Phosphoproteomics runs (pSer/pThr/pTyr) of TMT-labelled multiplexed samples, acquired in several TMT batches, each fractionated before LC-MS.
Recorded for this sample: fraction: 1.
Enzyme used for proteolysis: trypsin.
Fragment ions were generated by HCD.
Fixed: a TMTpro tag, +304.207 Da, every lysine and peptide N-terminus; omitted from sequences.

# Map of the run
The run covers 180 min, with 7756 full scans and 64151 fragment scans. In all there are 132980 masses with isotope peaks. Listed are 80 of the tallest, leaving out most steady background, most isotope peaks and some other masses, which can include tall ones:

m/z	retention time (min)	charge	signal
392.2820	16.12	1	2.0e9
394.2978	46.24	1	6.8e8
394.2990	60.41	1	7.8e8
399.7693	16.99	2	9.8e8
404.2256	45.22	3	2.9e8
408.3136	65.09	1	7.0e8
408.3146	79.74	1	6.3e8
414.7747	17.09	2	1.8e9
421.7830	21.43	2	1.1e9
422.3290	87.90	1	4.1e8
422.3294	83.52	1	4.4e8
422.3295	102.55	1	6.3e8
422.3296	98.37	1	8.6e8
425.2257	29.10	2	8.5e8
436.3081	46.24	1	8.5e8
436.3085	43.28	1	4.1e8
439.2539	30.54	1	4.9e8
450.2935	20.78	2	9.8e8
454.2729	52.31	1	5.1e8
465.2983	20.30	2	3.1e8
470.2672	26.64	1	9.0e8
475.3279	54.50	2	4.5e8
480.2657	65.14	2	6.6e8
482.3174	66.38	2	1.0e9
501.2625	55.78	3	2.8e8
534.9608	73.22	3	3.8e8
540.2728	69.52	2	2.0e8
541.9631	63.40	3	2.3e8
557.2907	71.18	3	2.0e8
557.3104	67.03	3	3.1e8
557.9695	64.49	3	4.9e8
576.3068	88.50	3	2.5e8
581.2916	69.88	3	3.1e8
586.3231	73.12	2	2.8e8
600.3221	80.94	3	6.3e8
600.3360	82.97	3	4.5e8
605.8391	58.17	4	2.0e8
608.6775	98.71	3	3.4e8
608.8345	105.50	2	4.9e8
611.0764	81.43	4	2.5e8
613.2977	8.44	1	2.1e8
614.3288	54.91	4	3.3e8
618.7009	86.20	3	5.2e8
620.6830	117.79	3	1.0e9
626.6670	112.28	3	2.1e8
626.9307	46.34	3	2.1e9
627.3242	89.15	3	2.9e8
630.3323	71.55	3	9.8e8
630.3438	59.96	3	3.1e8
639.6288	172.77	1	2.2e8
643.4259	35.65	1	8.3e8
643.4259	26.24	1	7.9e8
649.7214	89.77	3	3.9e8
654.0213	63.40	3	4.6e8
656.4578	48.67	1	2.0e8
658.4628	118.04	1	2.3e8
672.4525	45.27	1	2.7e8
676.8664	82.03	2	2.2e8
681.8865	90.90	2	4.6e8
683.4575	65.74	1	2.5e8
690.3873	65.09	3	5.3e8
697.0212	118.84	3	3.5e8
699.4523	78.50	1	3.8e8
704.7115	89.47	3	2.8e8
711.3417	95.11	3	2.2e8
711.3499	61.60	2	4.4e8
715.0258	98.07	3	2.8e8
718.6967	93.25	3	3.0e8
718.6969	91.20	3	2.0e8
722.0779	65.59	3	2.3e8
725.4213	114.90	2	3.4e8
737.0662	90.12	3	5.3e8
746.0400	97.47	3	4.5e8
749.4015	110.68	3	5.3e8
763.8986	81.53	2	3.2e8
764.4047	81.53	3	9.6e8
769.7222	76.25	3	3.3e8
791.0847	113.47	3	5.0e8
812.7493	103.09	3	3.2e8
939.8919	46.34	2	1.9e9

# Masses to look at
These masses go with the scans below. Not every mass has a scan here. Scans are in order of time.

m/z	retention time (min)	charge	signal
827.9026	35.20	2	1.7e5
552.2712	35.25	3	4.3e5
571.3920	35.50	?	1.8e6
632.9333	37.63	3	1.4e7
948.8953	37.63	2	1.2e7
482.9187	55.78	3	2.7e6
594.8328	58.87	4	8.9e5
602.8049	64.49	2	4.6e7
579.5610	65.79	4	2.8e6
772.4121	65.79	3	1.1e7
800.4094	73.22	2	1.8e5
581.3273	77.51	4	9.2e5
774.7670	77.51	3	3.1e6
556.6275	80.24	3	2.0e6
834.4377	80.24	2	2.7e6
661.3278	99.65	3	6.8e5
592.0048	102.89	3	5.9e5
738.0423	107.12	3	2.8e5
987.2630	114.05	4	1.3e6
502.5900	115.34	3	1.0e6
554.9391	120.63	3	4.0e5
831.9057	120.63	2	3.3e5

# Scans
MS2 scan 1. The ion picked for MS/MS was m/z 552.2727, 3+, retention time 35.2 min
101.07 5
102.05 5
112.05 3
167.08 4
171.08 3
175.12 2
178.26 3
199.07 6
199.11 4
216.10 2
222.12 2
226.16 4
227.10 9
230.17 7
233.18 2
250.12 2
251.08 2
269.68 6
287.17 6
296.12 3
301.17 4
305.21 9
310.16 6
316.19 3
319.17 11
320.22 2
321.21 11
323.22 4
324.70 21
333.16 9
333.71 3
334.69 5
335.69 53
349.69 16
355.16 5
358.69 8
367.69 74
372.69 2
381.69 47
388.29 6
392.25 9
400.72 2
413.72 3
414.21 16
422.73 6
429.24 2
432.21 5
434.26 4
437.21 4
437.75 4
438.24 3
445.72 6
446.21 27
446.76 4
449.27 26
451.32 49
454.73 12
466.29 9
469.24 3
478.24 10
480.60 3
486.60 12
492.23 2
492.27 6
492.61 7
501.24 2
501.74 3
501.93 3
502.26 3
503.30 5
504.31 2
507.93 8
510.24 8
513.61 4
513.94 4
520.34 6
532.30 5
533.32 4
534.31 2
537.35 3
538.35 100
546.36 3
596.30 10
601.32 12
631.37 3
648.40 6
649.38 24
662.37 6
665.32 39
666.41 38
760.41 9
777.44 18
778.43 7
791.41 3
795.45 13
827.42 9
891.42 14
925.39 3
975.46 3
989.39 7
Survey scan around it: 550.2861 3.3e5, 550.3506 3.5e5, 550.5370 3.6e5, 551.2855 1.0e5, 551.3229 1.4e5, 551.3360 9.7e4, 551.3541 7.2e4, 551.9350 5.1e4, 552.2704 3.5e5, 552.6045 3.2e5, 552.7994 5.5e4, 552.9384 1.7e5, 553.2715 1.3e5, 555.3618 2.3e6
Plausible peptides:
#1 SGM[Oxidation]S[Phospho]PEQSK: 99%
Interpreted peaks: 538.35 -> y2, 451.32 -> y1, 665.32 -> b4-H3PO4, 666.41 -> y3, 449.27 -> b2, 649.38 -> y3-NH3, 324.70 -> y3-H2O^2, 777.44 -> y4-H2O, 891.42 -> b6-H3PO4, 795.45 -> y4, 596.30 -> b3, 392.25 -> b1, 305.21 -> cleaved tag, 227.10 -> int. PE, 989.39 -> b6, 778.43 -> y4-NH3, 648.40 -> y3-H2O, 269.68 -> y2^2, 520.34 -> y2-H2O, 355.16 -> int. PEQ, 101.07 -> Q immonium, 532.30 -> b3-CH4SO, 102.05 -> E immonium, 226.16 -> y1^2, 446.76 -> y5^2, 199.11 -> int. PE-CO, 437.75 -> y5-H2O^2, 438.24 -> y5-NH3^2, 925.39 -> b6-CH4SO, 333.71 -> y3^2, 216.10 -> int. QS

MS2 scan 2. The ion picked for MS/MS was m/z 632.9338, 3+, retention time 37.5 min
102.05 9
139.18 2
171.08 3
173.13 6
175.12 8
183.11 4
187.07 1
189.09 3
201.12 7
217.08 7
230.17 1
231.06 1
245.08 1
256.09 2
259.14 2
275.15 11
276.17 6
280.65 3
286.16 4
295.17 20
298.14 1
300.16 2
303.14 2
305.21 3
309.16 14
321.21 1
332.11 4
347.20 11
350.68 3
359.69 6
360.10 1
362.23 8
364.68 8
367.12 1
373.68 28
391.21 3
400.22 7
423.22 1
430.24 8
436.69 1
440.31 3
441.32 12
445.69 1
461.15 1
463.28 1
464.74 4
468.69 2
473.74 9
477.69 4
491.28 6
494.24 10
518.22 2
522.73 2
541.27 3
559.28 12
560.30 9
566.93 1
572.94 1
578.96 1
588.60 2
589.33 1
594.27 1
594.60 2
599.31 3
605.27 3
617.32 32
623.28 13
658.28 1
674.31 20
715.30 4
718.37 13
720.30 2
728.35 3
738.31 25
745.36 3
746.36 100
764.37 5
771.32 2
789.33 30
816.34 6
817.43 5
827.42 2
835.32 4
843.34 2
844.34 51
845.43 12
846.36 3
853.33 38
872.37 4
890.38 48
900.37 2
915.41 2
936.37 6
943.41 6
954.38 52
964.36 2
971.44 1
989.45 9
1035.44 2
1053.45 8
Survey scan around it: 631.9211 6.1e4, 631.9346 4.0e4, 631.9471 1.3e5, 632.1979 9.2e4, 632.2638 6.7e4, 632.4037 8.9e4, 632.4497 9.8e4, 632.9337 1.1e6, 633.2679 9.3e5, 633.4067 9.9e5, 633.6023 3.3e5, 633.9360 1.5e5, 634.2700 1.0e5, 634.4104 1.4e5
Plausible peptides:
#1 GES[Phospho]GEVTDDEM[Oxidation]ATR: 99%
Interpreted peaks: 746.36 -> b5-H3PO4, 954.38 -> y8, 844.34 -> b5, 890.38 -> y8-CH4SO, 853.33 -> y7, 617.32 -> b4-H3PO4, 789.33 -> y7-CH4SO, 738.31 -> y6, 674.31 -> y6-CH4SO, 623.28 -> y5, 845.43 -> b6-H3PO4, 559.28 -> y5-CH4SO, 347.20 -> y3, 494.24 -> y4, 989.45 -> y9-CH4SO, 102.05 -> E immonium, 560.30 -> b3-H3PO4, 175.12 -> y1, 1053.45 -> y9, 362.23 -> b1, 430.24 -> y4-CH4SO, 201.12 -> int. VT, 217.08 -> int. TD, 936.37 -> y8-H2O, 491.28 -> b2, 816.34 -> a5, 276.17 -> y2, 943.41 -> b6, 173.13 -> int. VT-CO, 183.11 -> int. VT-H2O, 332.11 -> int. TDD, 477.69 -> y8^2, 835.32 -> y7-H2O, 715.30 -> b4, 605.27 -> y5-H2O, 189.09 -> int. TD-CO, 305.21 -> cleaved tag, 915.41 -> a6, 468.69 -> y8-H2O^2, 518.22 -> y9-H2O^2, 1035.44 -> y9-H2O, 259.14 -> y2-NH3, 720.30 -> y6-H2O, 231.06 -> int. DD, 461.15 -> int. TDDE, 187.07 -> int. GE, 658.28 -> b3, 360.10 -> int. DDE, 445.69 -> y8-CH4SO^2, 463.28 -> a2, 245.08 -> int. DE

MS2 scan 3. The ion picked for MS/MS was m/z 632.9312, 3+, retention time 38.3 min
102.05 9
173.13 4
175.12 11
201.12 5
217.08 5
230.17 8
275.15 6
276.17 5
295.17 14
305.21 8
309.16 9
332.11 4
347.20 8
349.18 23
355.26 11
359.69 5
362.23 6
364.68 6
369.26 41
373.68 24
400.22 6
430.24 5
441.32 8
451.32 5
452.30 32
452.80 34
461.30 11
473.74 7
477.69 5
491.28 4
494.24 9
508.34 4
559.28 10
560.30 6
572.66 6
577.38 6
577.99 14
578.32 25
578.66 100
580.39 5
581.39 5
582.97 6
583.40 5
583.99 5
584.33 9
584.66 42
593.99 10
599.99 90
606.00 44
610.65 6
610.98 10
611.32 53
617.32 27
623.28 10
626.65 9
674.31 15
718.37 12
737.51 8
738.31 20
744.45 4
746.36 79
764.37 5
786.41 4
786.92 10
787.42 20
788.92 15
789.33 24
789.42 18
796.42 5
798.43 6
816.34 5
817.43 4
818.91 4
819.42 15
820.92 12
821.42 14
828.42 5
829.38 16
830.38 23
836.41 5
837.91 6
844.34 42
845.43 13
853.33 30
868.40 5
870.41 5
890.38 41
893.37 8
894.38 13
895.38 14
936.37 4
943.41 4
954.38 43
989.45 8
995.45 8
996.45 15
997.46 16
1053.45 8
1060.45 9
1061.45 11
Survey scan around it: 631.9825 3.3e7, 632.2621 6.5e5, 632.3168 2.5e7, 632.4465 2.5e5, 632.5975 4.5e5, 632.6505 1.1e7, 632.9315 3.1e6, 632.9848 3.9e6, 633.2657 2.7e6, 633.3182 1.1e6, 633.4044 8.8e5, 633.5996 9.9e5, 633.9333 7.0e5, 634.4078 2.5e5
Same precursor as scan 2. Shared peaks include that scan's y3, y4, y5, y6, y7, y8, y8^2 and y9.
Plausible peptides:
#1 GES[Phospho]GEVTDDEM[Oxidation]ATR: 99%
Interpreted peaks: 746.36 -> b5-H3PO4, 954.38 -> y8, 844.34 -> b5, 890.38 -> y8-CH4SO, 853.33 -> y7, 617.32 -> b4-H3PO4, 789.33 -> y7-CH4SO, 738.31 -> y6, 674.31 -> y6-CH4SO, 845.43 -> b6-H3PO4, 175.12 -> y1, 559.28 -> y5-CH4SO, 623.28 -> y5, 102.05 -> E immonium, 494.24 -> y4, 347.20 -> y3, 1053.45 -> y9, 989.45 -> y9-CH4SO, 305.21 -> cleaved tag, 560.30 -> b3-H3PO4, 362.23 -> b1, 430.24 -> y4-CH4SO, 276.17 -> y2, 816.34 -> a5, 477.69 -> y8^2, 332.11 -> int. TDD, 936.37 -> y8-H2O, 491.28 -> b2, 943.41 -> b6

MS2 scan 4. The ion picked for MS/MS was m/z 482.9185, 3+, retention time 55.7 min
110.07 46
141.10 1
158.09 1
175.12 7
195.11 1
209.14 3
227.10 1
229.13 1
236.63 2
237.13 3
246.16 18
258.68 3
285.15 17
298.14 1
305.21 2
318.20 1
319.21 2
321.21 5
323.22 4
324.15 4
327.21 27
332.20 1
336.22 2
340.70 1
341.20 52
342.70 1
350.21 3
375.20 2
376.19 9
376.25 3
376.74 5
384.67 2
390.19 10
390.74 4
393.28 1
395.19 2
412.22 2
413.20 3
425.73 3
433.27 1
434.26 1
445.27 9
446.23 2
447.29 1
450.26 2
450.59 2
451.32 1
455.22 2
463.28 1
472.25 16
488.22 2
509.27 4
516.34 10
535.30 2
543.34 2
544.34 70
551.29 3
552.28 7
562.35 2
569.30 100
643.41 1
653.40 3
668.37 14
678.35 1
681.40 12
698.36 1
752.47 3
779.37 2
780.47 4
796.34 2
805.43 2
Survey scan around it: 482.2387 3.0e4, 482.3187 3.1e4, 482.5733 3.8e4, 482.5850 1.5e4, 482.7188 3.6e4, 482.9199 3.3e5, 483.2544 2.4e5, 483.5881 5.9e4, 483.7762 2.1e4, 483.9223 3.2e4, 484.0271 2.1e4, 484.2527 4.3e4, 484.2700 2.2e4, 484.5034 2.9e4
Plausible peptides:
#1 AS[Phospho]VHVPPEAR: 90%
Interpreted peaks: 569.30 -> y5, 544.34 -> b3-H3PO4, 341.20 -> b4-H3PO4^2, 110.07 -> H immonium, 246.16 -> y2, 285.15 -> y5^2, 472.25 -> y4, 668.37 -> y6, 681.40 -> b4-H3PO4, 390.19 -> b4^2, 445.27 -> b2-H3PO4, 552.28 -> y5-NH3, 175.12 -> y1, 780.47 -> b5-H3PO4, 324.15 -> int. PPE, 390.74 -> b5-H3PO4^2, 237.13 -> int. VH, 376.25 -> b1, 209.14 -> int. VH-CO, 551.29 -> y5-H2O, 805.43 -> y7, 455.22 -> y4-NH3, 450.59 -> parent-H3PO4^3 iso1, 779.37 -> b4, 450.26 -> parent-H3PO4^3, 375.20 -> y3, 236.63 -> y4^2, 305.21 -> cleaved tag, 395.19 -> int. PPEA, 195.11 -> int. PP, 229.13 -> y2-NH3, 227.10 -> int. PE, 158.09 -> y1-NH3, 298.14 -> int. PEA

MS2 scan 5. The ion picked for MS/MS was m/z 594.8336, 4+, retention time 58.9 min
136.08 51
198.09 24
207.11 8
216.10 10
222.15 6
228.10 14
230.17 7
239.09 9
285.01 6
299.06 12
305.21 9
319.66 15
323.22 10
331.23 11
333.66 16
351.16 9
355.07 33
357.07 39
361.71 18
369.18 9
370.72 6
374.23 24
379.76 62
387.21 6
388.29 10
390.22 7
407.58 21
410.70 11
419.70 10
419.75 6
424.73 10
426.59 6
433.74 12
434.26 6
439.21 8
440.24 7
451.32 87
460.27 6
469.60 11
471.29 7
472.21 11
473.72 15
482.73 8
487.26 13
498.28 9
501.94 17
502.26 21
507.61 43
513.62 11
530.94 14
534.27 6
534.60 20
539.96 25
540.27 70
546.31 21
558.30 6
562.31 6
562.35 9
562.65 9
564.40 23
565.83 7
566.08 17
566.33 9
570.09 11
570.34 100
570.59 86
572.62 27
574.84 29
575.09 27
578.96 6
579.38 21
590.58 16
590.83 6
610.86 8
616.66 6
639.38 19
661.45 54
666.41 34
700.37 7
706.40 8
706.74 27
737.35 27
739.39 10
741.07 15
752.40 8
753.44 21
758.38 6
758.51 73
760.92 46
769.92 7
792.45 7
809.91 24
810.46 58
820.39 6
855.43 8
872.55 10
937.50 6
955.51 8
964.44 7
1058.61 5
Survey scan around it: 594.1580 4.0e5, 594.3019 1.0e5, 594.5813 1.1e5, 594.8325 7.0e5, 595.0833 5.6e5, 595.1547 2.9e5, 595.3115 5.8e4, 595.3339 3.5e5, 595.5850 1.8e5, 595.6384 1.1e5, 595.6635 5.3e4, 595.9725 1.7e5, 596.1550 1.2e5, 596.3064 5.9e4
Plausible peptides:
#1 EKRES[Phospho]GENPPLK: 95%
Interpreted peaks: 570.34 -> parent-H3PO4^4, 451.32 -> y1, 570.59 -> parent-H3PO4^4 iso1, 758.51 -> y4, 540.27 -> b8^3, 379.76 -> y4^2, 661.45 -> y3, 760.92 -> b8-H3PO4^2, 572.62 -> b9^3, 809.91 -> b8^2, 564.40 -> y2, 502.26 -> b7^3, 639.38 -> b6-H3PO4^2, 590.58 -> parent-NH3^4, 331.23 -> y3^2, 872.55 -> y5, 305.21 -> cleaved tag, 610.86 -> b5-H3PO4^2, 440.24 -> b5^3, 434.26 -> b1, 590.83 -> parent-NH3^4 iso1, 1058.61 -> y7

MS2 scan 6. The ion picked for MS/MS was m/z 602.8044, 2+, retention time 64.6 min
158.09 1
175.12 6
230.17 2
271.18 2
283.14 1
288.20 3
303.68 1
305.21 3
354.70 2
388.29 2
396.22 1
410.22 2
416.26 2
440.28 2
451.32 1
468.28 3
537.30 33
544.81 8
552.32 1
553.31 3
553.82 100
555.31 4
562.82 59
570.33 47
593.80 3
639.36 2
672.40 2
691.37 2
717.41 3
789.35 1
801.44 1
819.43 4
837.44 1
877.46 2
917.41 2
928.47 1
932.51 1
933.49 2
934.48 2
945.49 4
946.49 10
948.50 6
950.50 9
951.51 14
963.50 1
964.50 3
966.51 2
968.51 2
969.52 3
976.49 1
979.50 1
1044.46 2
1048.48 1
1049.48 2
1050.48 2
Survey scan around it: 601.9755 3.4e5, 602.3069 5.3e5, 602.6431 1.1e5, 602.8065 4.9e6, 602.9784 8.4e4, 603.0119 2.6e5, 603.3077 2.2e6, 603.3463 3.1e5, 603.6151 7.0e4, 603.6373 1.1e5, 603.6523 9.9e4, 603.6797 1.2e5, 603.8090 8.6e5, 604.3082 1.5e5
Plausible peptides:
#1 YS[Phospho]PGQLR: 99%
Interpreted peaks: 553.82 -> parent-H3PO4^2, 570.33 -> y5, 537.30 -> b2-H3PO4, 175.12 -> y1, 819.43 -> b5-H3PO4, 468.28 -> b1, 305.21 -> cleaved tag, 288.20 -> y2, 593.80 -> parent-H2O^2, 553.31 -> y5-NH3, 917.41 -> b5, 271.18 -> y2-NH3, 440.28 -> a1, 639.36 -> y6-H3PO4, 416.26 -> y3, 691.37 -> b4-H3PO4, 283.14 -> int. PGQ, 932.51 -> b6-H3PO4, 158.09 -> y1-NH3, 396.22 -> int. PGQL, 789.35 -> b4

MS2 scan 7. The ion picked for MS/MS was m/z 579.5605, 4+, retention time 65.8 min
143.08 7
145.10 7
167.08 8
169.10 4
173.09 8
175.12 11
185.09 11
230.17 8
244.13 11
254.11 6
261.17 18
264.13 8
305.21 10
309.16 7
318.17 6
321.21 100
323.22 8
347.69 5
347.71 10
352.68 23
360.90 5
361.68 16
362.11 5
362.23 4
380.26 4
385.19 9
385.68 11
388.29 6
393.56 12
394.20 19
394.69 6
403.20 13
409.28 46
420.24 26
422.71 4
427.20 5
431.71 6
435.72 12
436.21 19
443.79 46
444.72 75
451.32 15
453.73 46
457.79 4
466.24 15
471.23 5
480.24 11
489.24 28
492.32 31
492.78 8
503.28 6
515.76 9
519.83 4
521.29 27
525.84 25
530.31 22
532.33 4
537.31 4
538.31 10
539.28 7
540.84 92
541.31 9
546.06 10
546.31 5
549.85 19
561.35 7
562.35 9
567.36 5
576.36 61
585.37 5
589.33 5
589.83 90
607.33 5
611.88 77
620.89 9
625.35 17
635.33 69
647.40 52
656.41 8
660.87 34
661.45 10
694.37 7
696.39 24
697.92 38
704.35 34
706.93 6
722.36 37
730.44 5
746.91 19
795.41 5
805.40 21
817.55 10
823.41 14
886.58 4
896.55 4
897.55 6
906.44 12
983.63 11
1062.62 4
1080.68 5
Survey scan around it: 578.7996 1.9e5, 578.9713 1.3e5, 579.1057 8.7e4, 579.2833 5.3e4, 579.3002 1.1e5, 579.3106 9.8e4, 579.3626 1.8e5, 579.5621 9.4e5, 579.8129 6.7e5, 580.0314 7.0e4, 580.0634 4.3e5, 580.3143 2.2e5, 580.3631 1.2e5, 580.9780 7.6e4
Plausible peptides:
#1 DTNSTTAAAPPS[Phospho]PLKR: 99%
Interpreted peaks: 540.84 -> y7-H3PO4^2, 589.83 -> y7^2, 611.88 -> y9-H3PO4^2, 635.33 -> b3, 576.36 -> y8-H3PO4^2, 647.40 -> y10-H3PO4^2, 409.28 -> y4^2, 443.79 -> y5-H3PO4^2, 697.92 -> y11-H3PO4^2, 722.36 -> b4, 660.87 -> y9^2, 704.35 -> b4-H2O, 492.32 -> y6-H3PO4^2, 521.29 -> b2, 420.24 -> b1, 696.39 -> y10^2, 805.40 -> b5-H2O, 746.91 -> y11^2, 625.35 -> y8^2, 823.41 -> b5, 393.56 -> y7^3, 906.44 -> b6-H2O, 175.12 -> y1, 244.13 -> int. TAA, 983.63 -> y6-H3PO4, 817.55 -> y4, 305.21 -> cleaved tag, 541.31 -> y6^2, 173.09 -> int. TA, 492.78 -> y5^2, 143.08 -> int. AA, 145.10 -> int. TA-CO, 694.37 -> a4, 503.28 -> b2-H2O, 607.33 -> a3, 362.11 -> int. PPS[Phospho], 795.41 -> a5, 1080.68 -> y7-H3PO4, 886.58 -> y5-H3PO4, 169.10 -> int. AP

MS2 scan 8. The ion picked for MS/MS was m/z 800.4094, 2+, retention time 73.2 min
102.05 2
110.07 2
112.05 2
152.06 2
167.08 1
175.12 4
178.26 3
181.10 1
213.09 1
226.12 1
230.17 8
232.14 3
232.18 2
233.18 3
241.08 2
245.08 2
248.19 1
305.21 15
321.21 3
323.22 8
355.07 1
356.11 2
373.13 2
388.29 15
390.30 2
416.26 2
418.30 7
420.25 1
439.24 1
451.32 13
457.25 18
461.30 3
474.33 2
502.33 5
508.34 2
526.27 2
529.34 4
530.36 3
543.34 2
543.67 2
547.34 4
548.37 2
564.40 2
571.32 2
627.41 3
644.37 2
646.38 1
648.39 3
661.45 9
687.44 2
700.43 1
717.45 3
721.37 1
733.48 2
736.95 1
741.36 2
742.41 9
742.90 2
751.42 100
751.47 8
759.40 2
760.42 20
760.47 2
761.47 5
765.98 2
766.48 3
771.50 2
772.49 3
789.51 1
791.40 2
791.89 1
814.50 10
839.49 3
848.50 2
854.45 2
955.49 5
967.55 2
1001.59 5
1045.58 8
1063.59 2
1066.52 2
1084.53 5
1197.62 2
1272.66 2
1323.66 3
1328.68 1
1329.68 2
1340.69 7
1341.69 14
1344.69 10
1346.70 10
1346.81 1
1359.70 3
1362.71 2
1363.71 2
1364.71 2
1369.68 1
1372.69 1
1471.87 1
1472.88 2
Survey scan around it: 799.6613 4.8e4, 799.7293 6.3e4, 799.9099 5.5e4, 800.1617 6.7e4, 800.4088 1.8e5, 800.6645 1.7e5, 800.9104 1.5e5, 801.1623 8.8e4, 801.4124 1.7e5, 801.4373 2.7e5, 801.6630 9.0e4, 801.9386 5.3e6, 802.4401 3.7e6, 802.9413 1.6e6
Plausible peptides:
#1 LETLSQS[Phospho]PQGR: 99%
Interpreted peaks: 751.42 -> parent-H3PO4^2, 457.25 -> y4, 305.21 -> cleaved tag, 1045.58 -> b7-H3PO4, 418.30 -> b1, 955.49 -> y9-H3PO4, 1084.53 -> y10-H3PO4, 761.47 -> b4, 175.12 -> y1, 547.34 -> b2, 648.39 -> b3, 232.14 -> y2, 791.40 -> parent-H2O^2, 848.50 -> b5, 741.36 -> y7-H3PO4, 854.45 -> y8-H3PO4, 102.05 -> E immonium, 526.27 -> y5-H3PO4, 733.48 -> a4, 390.30 -> a1, 439.24 -> y4-H2O, 791.89 -> parent-NH3^2

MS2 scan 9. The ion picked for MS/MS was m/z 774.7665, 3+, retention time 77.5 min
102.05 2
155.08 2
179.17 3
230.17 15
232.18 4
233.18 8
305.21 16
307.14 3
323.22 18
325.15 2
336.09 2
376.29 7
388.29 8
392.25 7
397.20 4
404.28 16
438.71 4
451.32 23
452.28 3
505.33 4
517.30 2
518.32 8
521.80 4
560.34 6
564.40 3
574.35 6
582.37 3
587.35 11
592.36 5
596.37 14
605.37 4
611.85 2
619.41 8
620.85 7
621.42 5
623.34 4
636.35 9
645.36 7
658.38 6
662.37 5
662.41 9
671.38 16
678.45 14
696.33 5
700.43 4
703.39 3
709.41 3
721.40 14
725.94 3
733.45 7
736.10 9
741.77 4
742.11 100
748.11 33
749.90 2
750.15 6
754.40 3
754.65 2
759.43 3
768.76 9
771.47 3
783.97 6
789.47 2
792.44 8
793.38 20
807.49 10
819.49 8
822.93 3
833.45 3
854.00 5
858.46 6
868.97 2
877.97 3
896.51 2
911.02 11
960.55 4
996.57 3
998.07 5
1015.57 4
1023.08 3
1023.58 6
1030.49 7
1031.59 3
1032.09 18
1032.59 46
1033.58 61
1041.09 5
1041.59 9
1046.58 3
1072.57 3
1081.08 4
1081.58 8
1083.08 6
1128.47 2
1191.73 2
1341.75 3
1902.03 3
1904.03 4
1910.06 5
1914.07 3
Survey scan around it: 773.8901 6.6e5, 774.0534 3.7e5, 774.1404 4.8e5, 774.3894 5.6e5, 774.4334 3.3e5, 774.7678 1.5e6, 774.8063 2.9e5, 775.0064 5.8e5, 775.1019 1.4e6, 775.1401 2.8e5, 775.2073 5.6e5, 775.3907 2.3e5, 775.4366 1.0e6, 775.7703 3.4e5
Plausible peptides:
#1 VNS[Phospho]ATKPEEGGLK: 99%
Interpreted peaks: 742.11 -> parent-H3PO4^3, 1033.58 -> y7, 451.32 -> y1, 305.21 -> cleaved tag, 404.28 -> b1, 678.45 -> y4, 596.37 -> b6-H3PO4^2, 587.35 -> b3-H3PO4, 911.02 -> y12-H3PO4^2, 807.49 -> y5, 768.76 -> parent-H2O^3, 636.35 -> b6-H2O^2, 518.32 -> b2, 819.49 -> y10^2, 645.36 -> b6^2, 376.29 -> a1, 733.45 -> y8^2, 658.38 -> b4-H3PO4, 783.97 -> y9^2, 621.42 -> y3, 854.00 -> y11-H3PO4^2, 1015.57 -> y7-H2O, 564.40 -> y2, 709.41 -> b8-H3PO4^2, 759.43 -> b5-H3PO4, 822.93 -> b9^2, 1191.73 -> b6-H3PO4, 749.90 -> b8-NH3^2, 102.05 -> E immonium, 517.30 -> y7^2, 789.47 -> y5-H2O

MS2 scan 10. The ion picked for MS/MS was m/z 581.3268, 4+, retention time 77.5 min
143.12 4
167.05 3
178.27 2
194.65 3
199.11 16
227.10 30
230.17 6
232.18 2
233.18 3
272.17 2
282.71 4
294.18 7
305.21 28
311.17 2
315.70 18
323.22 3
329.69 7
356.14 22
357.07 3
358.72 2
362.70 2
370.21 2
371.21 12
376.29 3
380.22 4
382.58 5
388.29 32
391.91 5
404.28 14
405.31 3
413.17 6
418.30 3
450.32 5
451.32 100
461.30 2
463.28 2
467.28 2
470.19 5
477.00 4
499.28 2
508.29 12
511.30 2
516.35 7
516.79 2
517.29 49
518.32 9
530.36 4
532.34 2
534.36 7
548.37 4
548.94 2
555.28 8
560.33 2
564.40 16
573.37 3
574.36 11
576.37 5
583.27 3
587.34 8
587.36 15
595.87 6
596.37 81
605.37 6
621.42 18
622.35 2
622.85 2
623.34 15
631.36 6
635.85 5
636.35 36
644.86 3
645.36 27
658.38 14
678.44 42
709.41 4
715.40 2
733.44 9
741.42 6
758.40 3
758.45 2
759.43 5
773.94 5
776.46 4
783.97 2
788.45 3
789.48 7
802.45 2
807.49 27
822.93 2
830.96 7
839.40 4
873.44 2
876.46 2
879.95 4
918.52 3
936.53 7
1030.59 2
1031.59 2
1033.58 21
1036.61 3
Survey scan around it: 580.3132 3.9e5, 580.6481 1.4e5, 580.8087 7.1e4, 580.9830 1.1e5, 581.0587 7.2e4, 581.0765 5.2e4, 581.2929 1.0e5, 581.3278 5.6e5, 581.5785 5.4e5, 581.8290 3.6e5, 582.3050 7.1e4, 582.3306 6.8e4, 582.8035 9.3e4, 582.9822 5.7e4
Same neutral mass as scan 9, at another charge and at about the same time. The peaks in common include scan 9's y2, y3, y4, y5, y7, y7^2, y8^2 and y9^2.
Plausible peptides:
#1 VNS[Phospho]ATKPEEGGLK: 99%
Interpreted peaks: 451.32 -> y1, 596.37 -> b6-H3PO4^2, 517.29 -> y7^2, 678.44 -> y4, 636.35 -> b6-H2O^2, 227.10 -> int. PE, 305.21 -> cleaved tag, 807.49 -> y5, 645.36 -> b6^2, 356.14 -> int. PEE, 1033.58 -> y7, 621.42 -> y3, 564.40 -> y2, 199.11 -> int. PE-CO, 404.28 -> b1, 658.38 -> b4-H3PO4, 508.29 -> y7-H2O^2, 518.32 -> b2, 733.44 -> y8^2, 587.34 -> b3-H3PO4, 936.53 -> y6, 789.48 -> y5-H2O, 534.36 -> int. TK, 830.96 -> b11-H3PO4^2, 516.35 -> int. TK-H2O, 413.17 -> int. PEEG, 759.43 -> b5-H3PO4, 773.94 -> b9-H3PO4^2, 470.19 -> int. PEEGG, 839.40 -> b5-H2O, 282.71 -> y2^2, 530.36 -> int. KP, 879.95 -> b11^2, 709.41 -> b8-H3PO4^2, 918.52 -> y6-H2O, 758.40 -> b8^2, 376.29 -> a1, 583.27 -> int. PEEGGL, 783.97 -> y9^2, 802.45 -> b10-H3PO4^2, 822.93 -> b9^2

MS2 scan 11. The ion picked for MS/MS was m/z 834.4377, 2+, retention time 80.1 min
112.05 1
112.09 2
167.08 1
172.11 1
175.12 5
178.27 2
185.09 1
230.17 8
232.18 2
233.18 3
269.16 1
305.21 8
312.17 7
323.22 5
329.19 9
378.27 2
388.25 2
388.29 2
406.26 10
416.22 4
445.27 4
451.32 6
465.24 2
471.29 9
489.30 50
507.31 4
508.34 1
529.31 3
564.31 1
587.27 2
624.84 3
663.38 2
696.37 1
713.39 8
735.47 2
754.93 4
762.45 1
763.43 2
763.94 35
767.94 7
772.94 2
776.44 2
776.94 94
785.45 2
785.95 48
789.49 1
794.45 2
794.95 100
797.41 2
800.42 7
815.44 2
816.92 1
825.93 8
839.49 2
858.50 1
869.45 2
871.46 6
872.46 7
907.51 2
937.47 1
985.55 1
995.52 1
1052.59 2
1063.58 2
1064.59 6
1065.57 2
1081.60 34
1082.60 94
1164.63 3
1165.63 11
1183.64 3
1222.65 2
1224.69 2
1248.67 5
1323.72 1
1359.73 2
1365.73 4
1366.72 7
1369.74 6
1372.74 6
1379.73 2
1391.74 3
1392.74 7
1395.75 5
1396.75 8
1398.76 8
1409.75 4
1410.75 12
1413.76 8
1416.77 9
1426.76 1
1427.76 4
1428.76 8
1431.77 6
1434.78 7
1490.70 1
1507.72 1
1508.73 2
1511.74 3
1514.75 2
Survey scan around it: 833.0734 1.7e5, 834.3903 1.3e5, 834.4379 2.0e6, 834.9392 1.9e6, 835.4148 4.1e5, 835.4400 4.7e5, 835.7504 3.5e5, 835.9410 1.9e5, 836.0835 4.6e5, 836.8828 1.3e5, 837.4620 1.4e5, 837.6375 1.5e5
Plausible peptides:
#1 TT[Phospho]PLASPSLSPGR: 99%
Interpreted peaks: 489.30 -> b2-H3PO4, 1081.60 -> y11, 406.26 -> b1, 329.19 -> y3, 305.21 -> cleaved tag, 713.39 -> y7, 312.17 -> y3-NH3, 800.42 -> y8, 871.46 -> y9, 175.12 -> y1, 416.22 -> y4, 529.31 -> y5, 1164.63 -> y12-H3PO4, 587.27 -> b2, 378.27 -> a1, 785.45 -> parent-H3PO4^2, 797.41 -> b4, 112.09 -> R-NH3 immonium, 1063.58 -> y11-H2O, 937.47 -> b6-H2O, 696.37 -> y7-NH3

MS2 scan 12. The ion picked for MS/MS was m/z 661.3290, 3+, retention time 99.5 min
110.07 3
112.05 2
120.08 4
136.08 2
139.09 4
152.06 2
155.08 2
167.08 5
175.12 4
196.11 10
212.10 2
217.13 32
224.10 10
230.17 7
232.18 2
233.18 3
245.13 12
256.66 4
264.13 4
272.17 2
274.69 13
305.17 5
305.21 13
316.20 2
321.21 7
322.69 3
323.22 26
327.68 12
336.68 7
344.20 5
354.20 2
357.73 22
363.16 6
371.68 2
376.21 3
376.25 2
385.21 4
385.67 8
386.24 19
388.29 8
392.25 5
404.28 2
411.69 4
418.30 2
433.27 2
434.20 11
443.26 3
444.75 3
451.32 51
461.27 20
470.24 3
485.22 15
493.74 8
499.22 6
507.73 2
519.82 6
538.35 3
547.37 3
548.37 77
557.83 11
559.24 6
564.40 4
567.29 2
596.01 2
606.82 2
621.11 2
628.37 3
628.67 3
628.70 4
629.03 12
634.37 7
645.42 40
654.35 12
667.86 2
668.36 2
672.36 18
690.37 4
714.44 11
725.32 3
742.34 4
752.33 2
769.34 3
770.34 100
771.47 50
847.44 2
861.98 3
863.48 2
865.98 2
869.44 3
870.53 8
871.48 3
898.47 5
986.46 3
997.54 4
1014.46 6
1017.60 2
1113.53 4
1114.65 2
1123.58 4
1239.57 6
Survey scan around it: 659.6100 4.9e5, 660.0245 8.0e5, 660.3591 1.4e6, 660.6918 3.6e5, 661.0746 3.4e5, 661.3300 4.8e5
Plausible peptides:
#1 SS[Phospho]PNPFVGS[Phospho]PPK: 98%
Interpreted peaks: 770.34 -> b4, 548.37 -> y2, 451.32 -> y1, 771.47 -> y5-H3PO4, 645.42 -> y3, 217.13 -> int. PF-CO, 323.22 -> y3^2, 357.73 -> y4-H3PO4^2, 461.27 -> b2-H3PO4, 386.24 -> y5-H3PO4^2, 672.36 -> b4-H3PO4, 305.21 -> cleaved tag, 274.69 -> y2^2, 245.13 -> int. PF, 714.44 -> y4-H3PO4, 557.83 -> y8-H3PO4^2, 870.53 -> y6-H3PO4, 1014.46 -> b6, 559.24 -> b2, 1239.57 -> b9-H3PO4, 344.20 -> int. PFV, 392.25 -> b1, 120.08 -> F immonium, 1113.53 -> b7, 742.34 -> a4, 869.44 -> y5, 986.46 -> a6, 628.67 -> parent-H3PO4^3, 1017.60 -> y7-H3PO4, 606.82 -> y8^2, 1114.65 -> y8-H3PO4, 212.10 -> int. PN, 752.33 -> b4-H2O

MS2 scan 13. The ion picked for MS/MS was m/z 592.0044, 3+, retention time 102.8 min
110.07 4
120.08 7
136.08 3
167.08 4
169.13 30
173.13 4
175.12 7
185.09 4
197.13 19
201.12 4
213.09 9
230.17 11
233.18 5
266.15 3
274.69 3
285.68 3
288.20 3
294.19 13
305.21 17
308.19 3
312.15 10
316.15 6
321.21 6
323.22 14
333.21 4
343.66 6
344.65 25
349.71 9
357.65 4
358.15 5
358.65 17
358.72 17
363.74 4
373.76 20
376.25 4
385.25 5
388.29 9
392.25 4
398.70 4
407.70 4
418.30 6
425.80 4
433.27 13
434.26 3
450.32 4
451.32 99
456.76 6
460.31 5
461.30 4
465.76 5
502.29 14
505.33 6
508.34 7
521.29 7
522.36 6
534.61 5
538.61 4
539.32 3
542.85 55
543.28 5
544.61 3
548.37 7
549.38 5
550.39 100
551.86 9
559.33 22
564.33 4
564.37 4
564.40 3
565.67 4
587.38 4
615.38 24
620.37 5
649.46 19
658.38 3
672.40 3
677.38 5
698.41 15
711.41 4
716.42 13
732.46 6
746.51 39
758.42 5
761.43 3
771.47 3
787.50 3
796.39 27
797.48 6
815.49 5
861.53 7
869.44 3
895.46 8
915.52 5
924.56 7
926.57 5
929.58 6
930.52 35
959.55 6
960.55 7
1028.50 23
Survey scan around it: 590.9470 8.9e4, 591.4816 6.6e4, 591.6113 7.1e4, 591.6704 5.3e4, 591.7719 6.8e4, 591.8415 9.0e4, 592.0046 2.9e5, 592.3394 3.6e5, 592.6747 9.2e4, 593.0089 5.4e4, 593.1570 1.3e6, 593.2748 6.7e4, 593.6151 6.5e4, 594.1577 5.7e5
Plausible peptides:
#1 QS[Phospho]LTVDPVVK: 99%
Interpreted peaks: 550.39 -> y2, 451.32 -> y1, 746.51 -> y4, 930.52 -> b6-H3PO4, 169.13 -> int. PV-CO, 796.39 -> b4-H2O, 615.38 -> b3-H3PO4, 1028.50 -> b6, 373.76 -> y4^2, 197.13 -> int. PV, 649.46 -> y3, 305.21 -> cleaved tag, 502.29 -> b2-H3PO4, 433.27 -> b1, 716.42 -> b4-H3PO4, 312.15 -> int. VDP, 213.09 -> int. DP, 895.46 -> b5-H2O, 861.53 -> y5, 316.15 -> int. TVD, 815.49 -> b5-H3PO4, 185.09 -> int. DP-CO, 173.13 -> int. TV-CO, 201.12 -> int. TV

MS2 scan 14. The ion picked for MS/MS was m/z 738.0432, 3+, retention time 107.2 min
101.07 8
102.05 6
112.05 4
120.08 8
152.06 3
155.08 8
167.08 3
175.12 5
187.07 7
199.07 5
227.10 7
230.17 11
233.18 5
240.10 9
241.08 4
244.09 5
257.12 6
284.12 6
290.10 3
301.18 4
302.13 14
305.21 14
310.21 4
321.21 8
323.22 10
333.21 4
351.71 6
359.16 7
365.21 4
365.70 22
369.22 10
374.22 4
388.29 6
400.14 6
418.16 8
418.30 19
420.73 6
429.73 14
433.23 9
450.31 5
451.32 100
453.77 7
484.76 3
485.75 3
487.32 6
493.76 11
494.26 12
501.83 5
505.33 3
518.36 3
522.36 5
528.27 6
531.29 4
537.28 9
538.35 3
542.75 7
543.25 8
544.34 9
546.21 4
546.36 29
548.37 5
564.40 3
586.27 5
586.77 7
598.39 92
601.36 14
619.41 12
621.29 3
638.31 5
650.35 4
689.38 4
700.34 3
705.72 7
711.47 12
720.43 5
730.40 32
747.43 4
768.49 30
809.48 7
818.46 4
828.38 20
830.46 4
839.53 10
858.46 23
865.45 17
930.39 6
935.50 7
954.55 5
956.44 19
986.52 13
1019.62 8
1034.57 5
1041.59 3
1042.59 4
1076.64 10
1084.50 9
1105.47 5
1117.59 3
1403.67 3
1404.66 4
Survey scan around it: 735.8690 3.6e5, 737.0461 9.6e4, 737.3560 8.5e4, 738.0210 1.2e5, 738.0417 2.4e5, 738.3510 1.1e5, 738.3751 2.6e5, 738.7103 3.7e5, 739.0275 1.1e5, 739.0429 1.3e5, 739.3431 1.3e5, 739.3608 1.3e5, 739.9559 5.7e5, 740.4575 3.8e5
Plausible peptides:
#1 LS[Phospho]GGEQQSSDAGLFK: 80%
Interpreted peaks: 451.32 -> y1, 598.39 -> y2, 730.40 -> b5-H3PO4, 768.49 -> y4, 858.46 -> b6-H3PO4, 828.38 -> b5, 956.44 -> b6, 418.30 -> b1, 601.36 -> b4-H3PO4, 305.21 -> cleaved tag, 986.52 -> b7-H3PO4, 711.47 -> y3, 839.53 -> y5, 1084.50 -> b7, 544.34 -> b3-H3PO4, 101.07 -> Q immonium, 120.08 -> F immonium, 418.16 -> int. QSSD, 187.07 -> int. GE, 487.32 -> b2-H3PO4, 257.12 -> int. QQ, 102.05 -> E immonium, 244.09 -> int. GGE, 954.55 -> y6, 1404.66 -> b12-H3PO4 iso1, 1042.59 -> y7 iso1, 1041.59 -> y7, 1403.67 -> b12-H3PO4, 290.10 -> int. SSD

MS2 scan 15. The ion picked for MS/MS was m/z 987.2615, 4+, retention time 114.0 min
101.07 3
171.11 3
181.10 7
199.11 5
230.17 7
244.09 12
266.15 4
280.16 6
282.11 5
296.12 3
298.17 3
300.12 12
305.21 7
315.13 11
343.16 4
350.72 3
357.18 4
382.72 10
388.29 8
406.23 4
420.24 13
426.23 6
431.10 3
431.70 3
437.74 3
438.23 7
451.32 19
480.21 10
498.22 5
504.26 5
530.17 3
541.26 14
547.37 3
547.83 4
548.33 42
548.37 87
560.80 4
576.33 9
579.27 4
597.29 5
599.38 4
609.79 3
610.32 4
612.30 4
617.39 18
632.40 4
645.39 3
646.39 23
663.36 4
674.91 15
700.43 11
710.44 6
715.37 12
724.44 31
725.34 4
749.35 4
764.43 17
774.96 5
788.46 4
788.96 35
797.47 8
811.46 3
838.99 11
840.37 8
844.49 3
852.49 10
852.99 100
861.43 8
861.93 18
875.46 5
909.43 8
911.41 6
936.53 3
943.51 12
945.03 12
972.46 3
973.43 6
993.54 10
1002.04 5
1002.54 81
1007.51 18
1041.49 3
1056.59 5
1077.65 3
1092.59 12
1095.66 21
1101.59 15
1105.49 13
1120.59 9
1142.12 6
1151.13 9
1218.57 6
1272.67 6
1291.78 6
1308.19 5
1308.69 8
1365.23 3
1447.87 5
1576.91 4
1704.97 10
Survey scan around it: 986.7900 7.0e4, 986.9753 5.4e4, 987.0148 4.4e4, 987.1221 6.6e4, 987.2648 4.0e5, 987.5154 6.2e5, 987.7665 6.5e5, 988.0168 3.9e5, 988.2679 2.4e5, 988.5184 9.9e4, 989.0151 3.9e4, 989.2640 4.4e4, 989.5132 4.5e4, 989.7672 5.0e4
Plausible peptides:
#1 DGVSKPVGVEQPSDPTVQDALLDQM[Oxidation]S[Phospho]PK: 99%
Interpreted peaks: 852.99 -> b11^2, 548.37 -> y2, 1002.54 -> b14^2, 548.33 -> b5^2, 788.96 -> b10^2, 724.44 -> b9^2, 646.39 -> b7^2, 1095.66 -> b5, 451.32 -> y1, 1007.51 -> y6-H3PO4, 617.39 -> y3-H3PO4, 764.43 -> y4-H3PO4, 674.91 -> b8^2, 1101.59 -> b16^2, 541.26 -> int. PTVQD, 1105.49 -> y6, 420.24 -> b1, 1092.59 -> b16-H2O^2, 945.03 -> b13^2, 300.12 -> int. PSD, 715.37 -> y3, 244.09 -> int. QD, 315.13 -> int. QDA, 1704.97 -> b11, 382.72 -> y4-H3PO4^2, 993.54 -> b14-H2O^2, 1151.13 -> b17^2, 1120.59 -> y7-H3PO4, 576.33 -> b3, 1308.69 -> b20^2 iso1, 181.10 -> int. PT-H2O, 305.21 -> cleaved tag, 1291.78 -> b7, 426.23 -> int. PTVQ, 1142.12 -> b17-H2O^2, 1218.57 -> y7, 280.16 -> int. PTV-H2O, 973.43 -> y5-NH3, 1272.67 -> b19^2, 199.11 -> int. PT, 498.22 -> int. PSDPT, 597.29 -> int. PSDPTV, 1447.87 -> b9, 504.26 -> y6-H3PO4^2, 282.11 -> int. PSD-H2O, 1308.19 -> b20^2, 560.80 -> y7-H3PO4^2, 612.30 -> int. PTVQDA, 663.36 -> b4, 1576.91 -> b10, 343.16 -> int. VQD, 610.32 -> int. PVGVEQ, 357.18 -> int. VEQ, 431.70 -> y4^2, 298.17 -> int. PTV, 171.11 -> int. PT-CO, 1041.49 -> y6-CH4SO, 609.79 -> y7^2, 1077.65 -> b5-H2O, 972.46 -> y5-H2O, 101.07 -> Q immonium

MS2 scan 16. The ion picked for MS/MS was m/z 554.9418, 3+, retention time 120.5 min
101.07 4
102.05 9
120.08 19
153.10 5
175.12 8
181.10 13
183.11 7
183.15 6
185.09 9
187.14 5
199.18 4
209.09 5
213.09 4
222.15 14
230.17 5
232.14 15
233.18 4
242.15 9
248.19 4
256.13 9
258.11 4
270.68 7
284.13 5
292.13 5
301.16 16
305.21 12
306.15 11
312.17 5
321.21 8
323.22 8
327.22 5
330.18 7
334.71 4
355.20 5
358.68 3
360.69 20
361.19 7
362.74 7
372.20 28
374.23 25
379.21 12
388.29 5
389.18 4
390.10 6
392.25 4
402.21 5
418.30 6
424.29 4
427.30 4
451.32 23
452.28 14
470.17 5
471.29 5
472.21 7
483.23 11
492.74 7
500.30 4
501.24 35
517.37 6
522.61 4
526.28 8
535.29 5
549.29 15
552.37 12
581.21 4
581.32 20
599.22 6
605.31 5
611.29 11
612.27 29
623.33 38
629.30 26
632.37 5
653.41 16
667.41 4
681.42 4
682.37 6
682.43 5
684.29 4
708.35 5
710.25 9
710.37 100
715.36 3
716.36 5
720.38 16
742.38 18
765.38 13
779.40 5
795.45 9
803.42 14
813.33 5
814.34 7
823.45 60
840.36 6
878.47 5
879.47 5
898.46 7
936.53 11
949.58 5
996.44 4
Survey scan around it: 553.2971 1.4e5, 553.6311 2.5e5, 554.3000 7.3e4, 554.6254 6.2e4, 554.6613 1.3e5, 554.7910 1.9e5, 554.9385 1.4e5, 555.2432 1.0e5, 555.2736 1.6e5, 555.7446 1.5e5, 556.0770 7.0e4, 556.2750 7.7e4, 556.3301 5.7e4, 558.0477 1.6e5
Plausible peptides:
#1 FEEILQEAGS[Phospho]R: 98%
Interpreted peaks: 710.37 -> b3, 823.45 -> b4, 501.24 -> y5-H3PO4, 372.20 -> y4-H3PO4, 629.30 -> y6-H3PO4, 581.32 -> b2, 120.08 -> F immonium, 742.38 -> y7-H3PO4, 301.16 -> y3-H3PO4, 452.28 -> b1, 305.21 -> cleaved tag, 936.53 -> b5, 102.05 -> E immonium, 710.25 -> y6-NH3, 795.45 -> a4, 175.12 -> y1, 682.37 -> a3, 840.36 -> y7, 599.22 -> y5, 470.17 -> y4, 101.07 -> Q immonium, 581.21 -> y5-H2O, 258.11 -> int. EAG, 424.29 -> a1

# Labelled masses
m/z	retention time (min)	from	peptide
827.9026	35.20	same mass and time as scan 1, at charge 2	SGM[Oxidation]S[Phospho]PEQSK
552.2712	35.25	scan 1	SGM[Oxidation]S[Phospho]PEQSK
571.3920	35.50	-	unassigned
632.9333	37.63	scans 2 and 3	GES[Phospho]GEVTDDEM[Oxidation]ATR
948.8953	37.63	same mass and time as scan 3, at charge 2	GES[Phospho]GEVTDDEM[Oxidation]ATR
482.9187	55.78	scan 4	AS[Phospho]VHVPPEAR
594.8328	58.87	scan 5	EKRES[Phospho]GENPPLK
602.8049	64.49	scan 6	YS[Phospho]PGQLR
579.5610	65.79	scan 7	DTNSTTAAAPPS[Phospho]PLKR
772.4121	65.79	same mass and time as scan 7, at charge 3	DTNSTTAAAPPS[Phospho]PLKR
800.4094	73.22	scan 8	LETLSQS[Phospho]PQGR
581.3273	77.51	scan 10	VNS[Phospho]ATKPEEGGLK
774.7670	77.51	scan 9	VNS[Phospho]ATKPEEGGLK
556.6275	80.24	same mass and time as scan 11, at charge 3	TT[Phospho]PLASPSLSPGR
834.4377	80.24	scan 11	TT[Phospho]PLASPSLSPGR
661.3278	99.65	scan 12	SS[Phospho]PNPFVGS[Phospho]PPK
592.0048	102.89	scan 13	QS[Phospho]LTVDPVVK
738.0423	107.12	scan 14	LS[Phospho]GGEQQSSDAGLFK (uncertain)
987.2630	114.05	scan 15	DGVSKPVGVEQPSDPTVQDALLDQM[Oxidation]S[Phospho]PK
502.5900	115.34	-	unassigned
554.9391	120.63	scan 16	FEEILQEAGS[Phospho]R
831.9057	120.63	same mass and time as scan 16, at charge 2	FEEILQEAGS[Phospho]R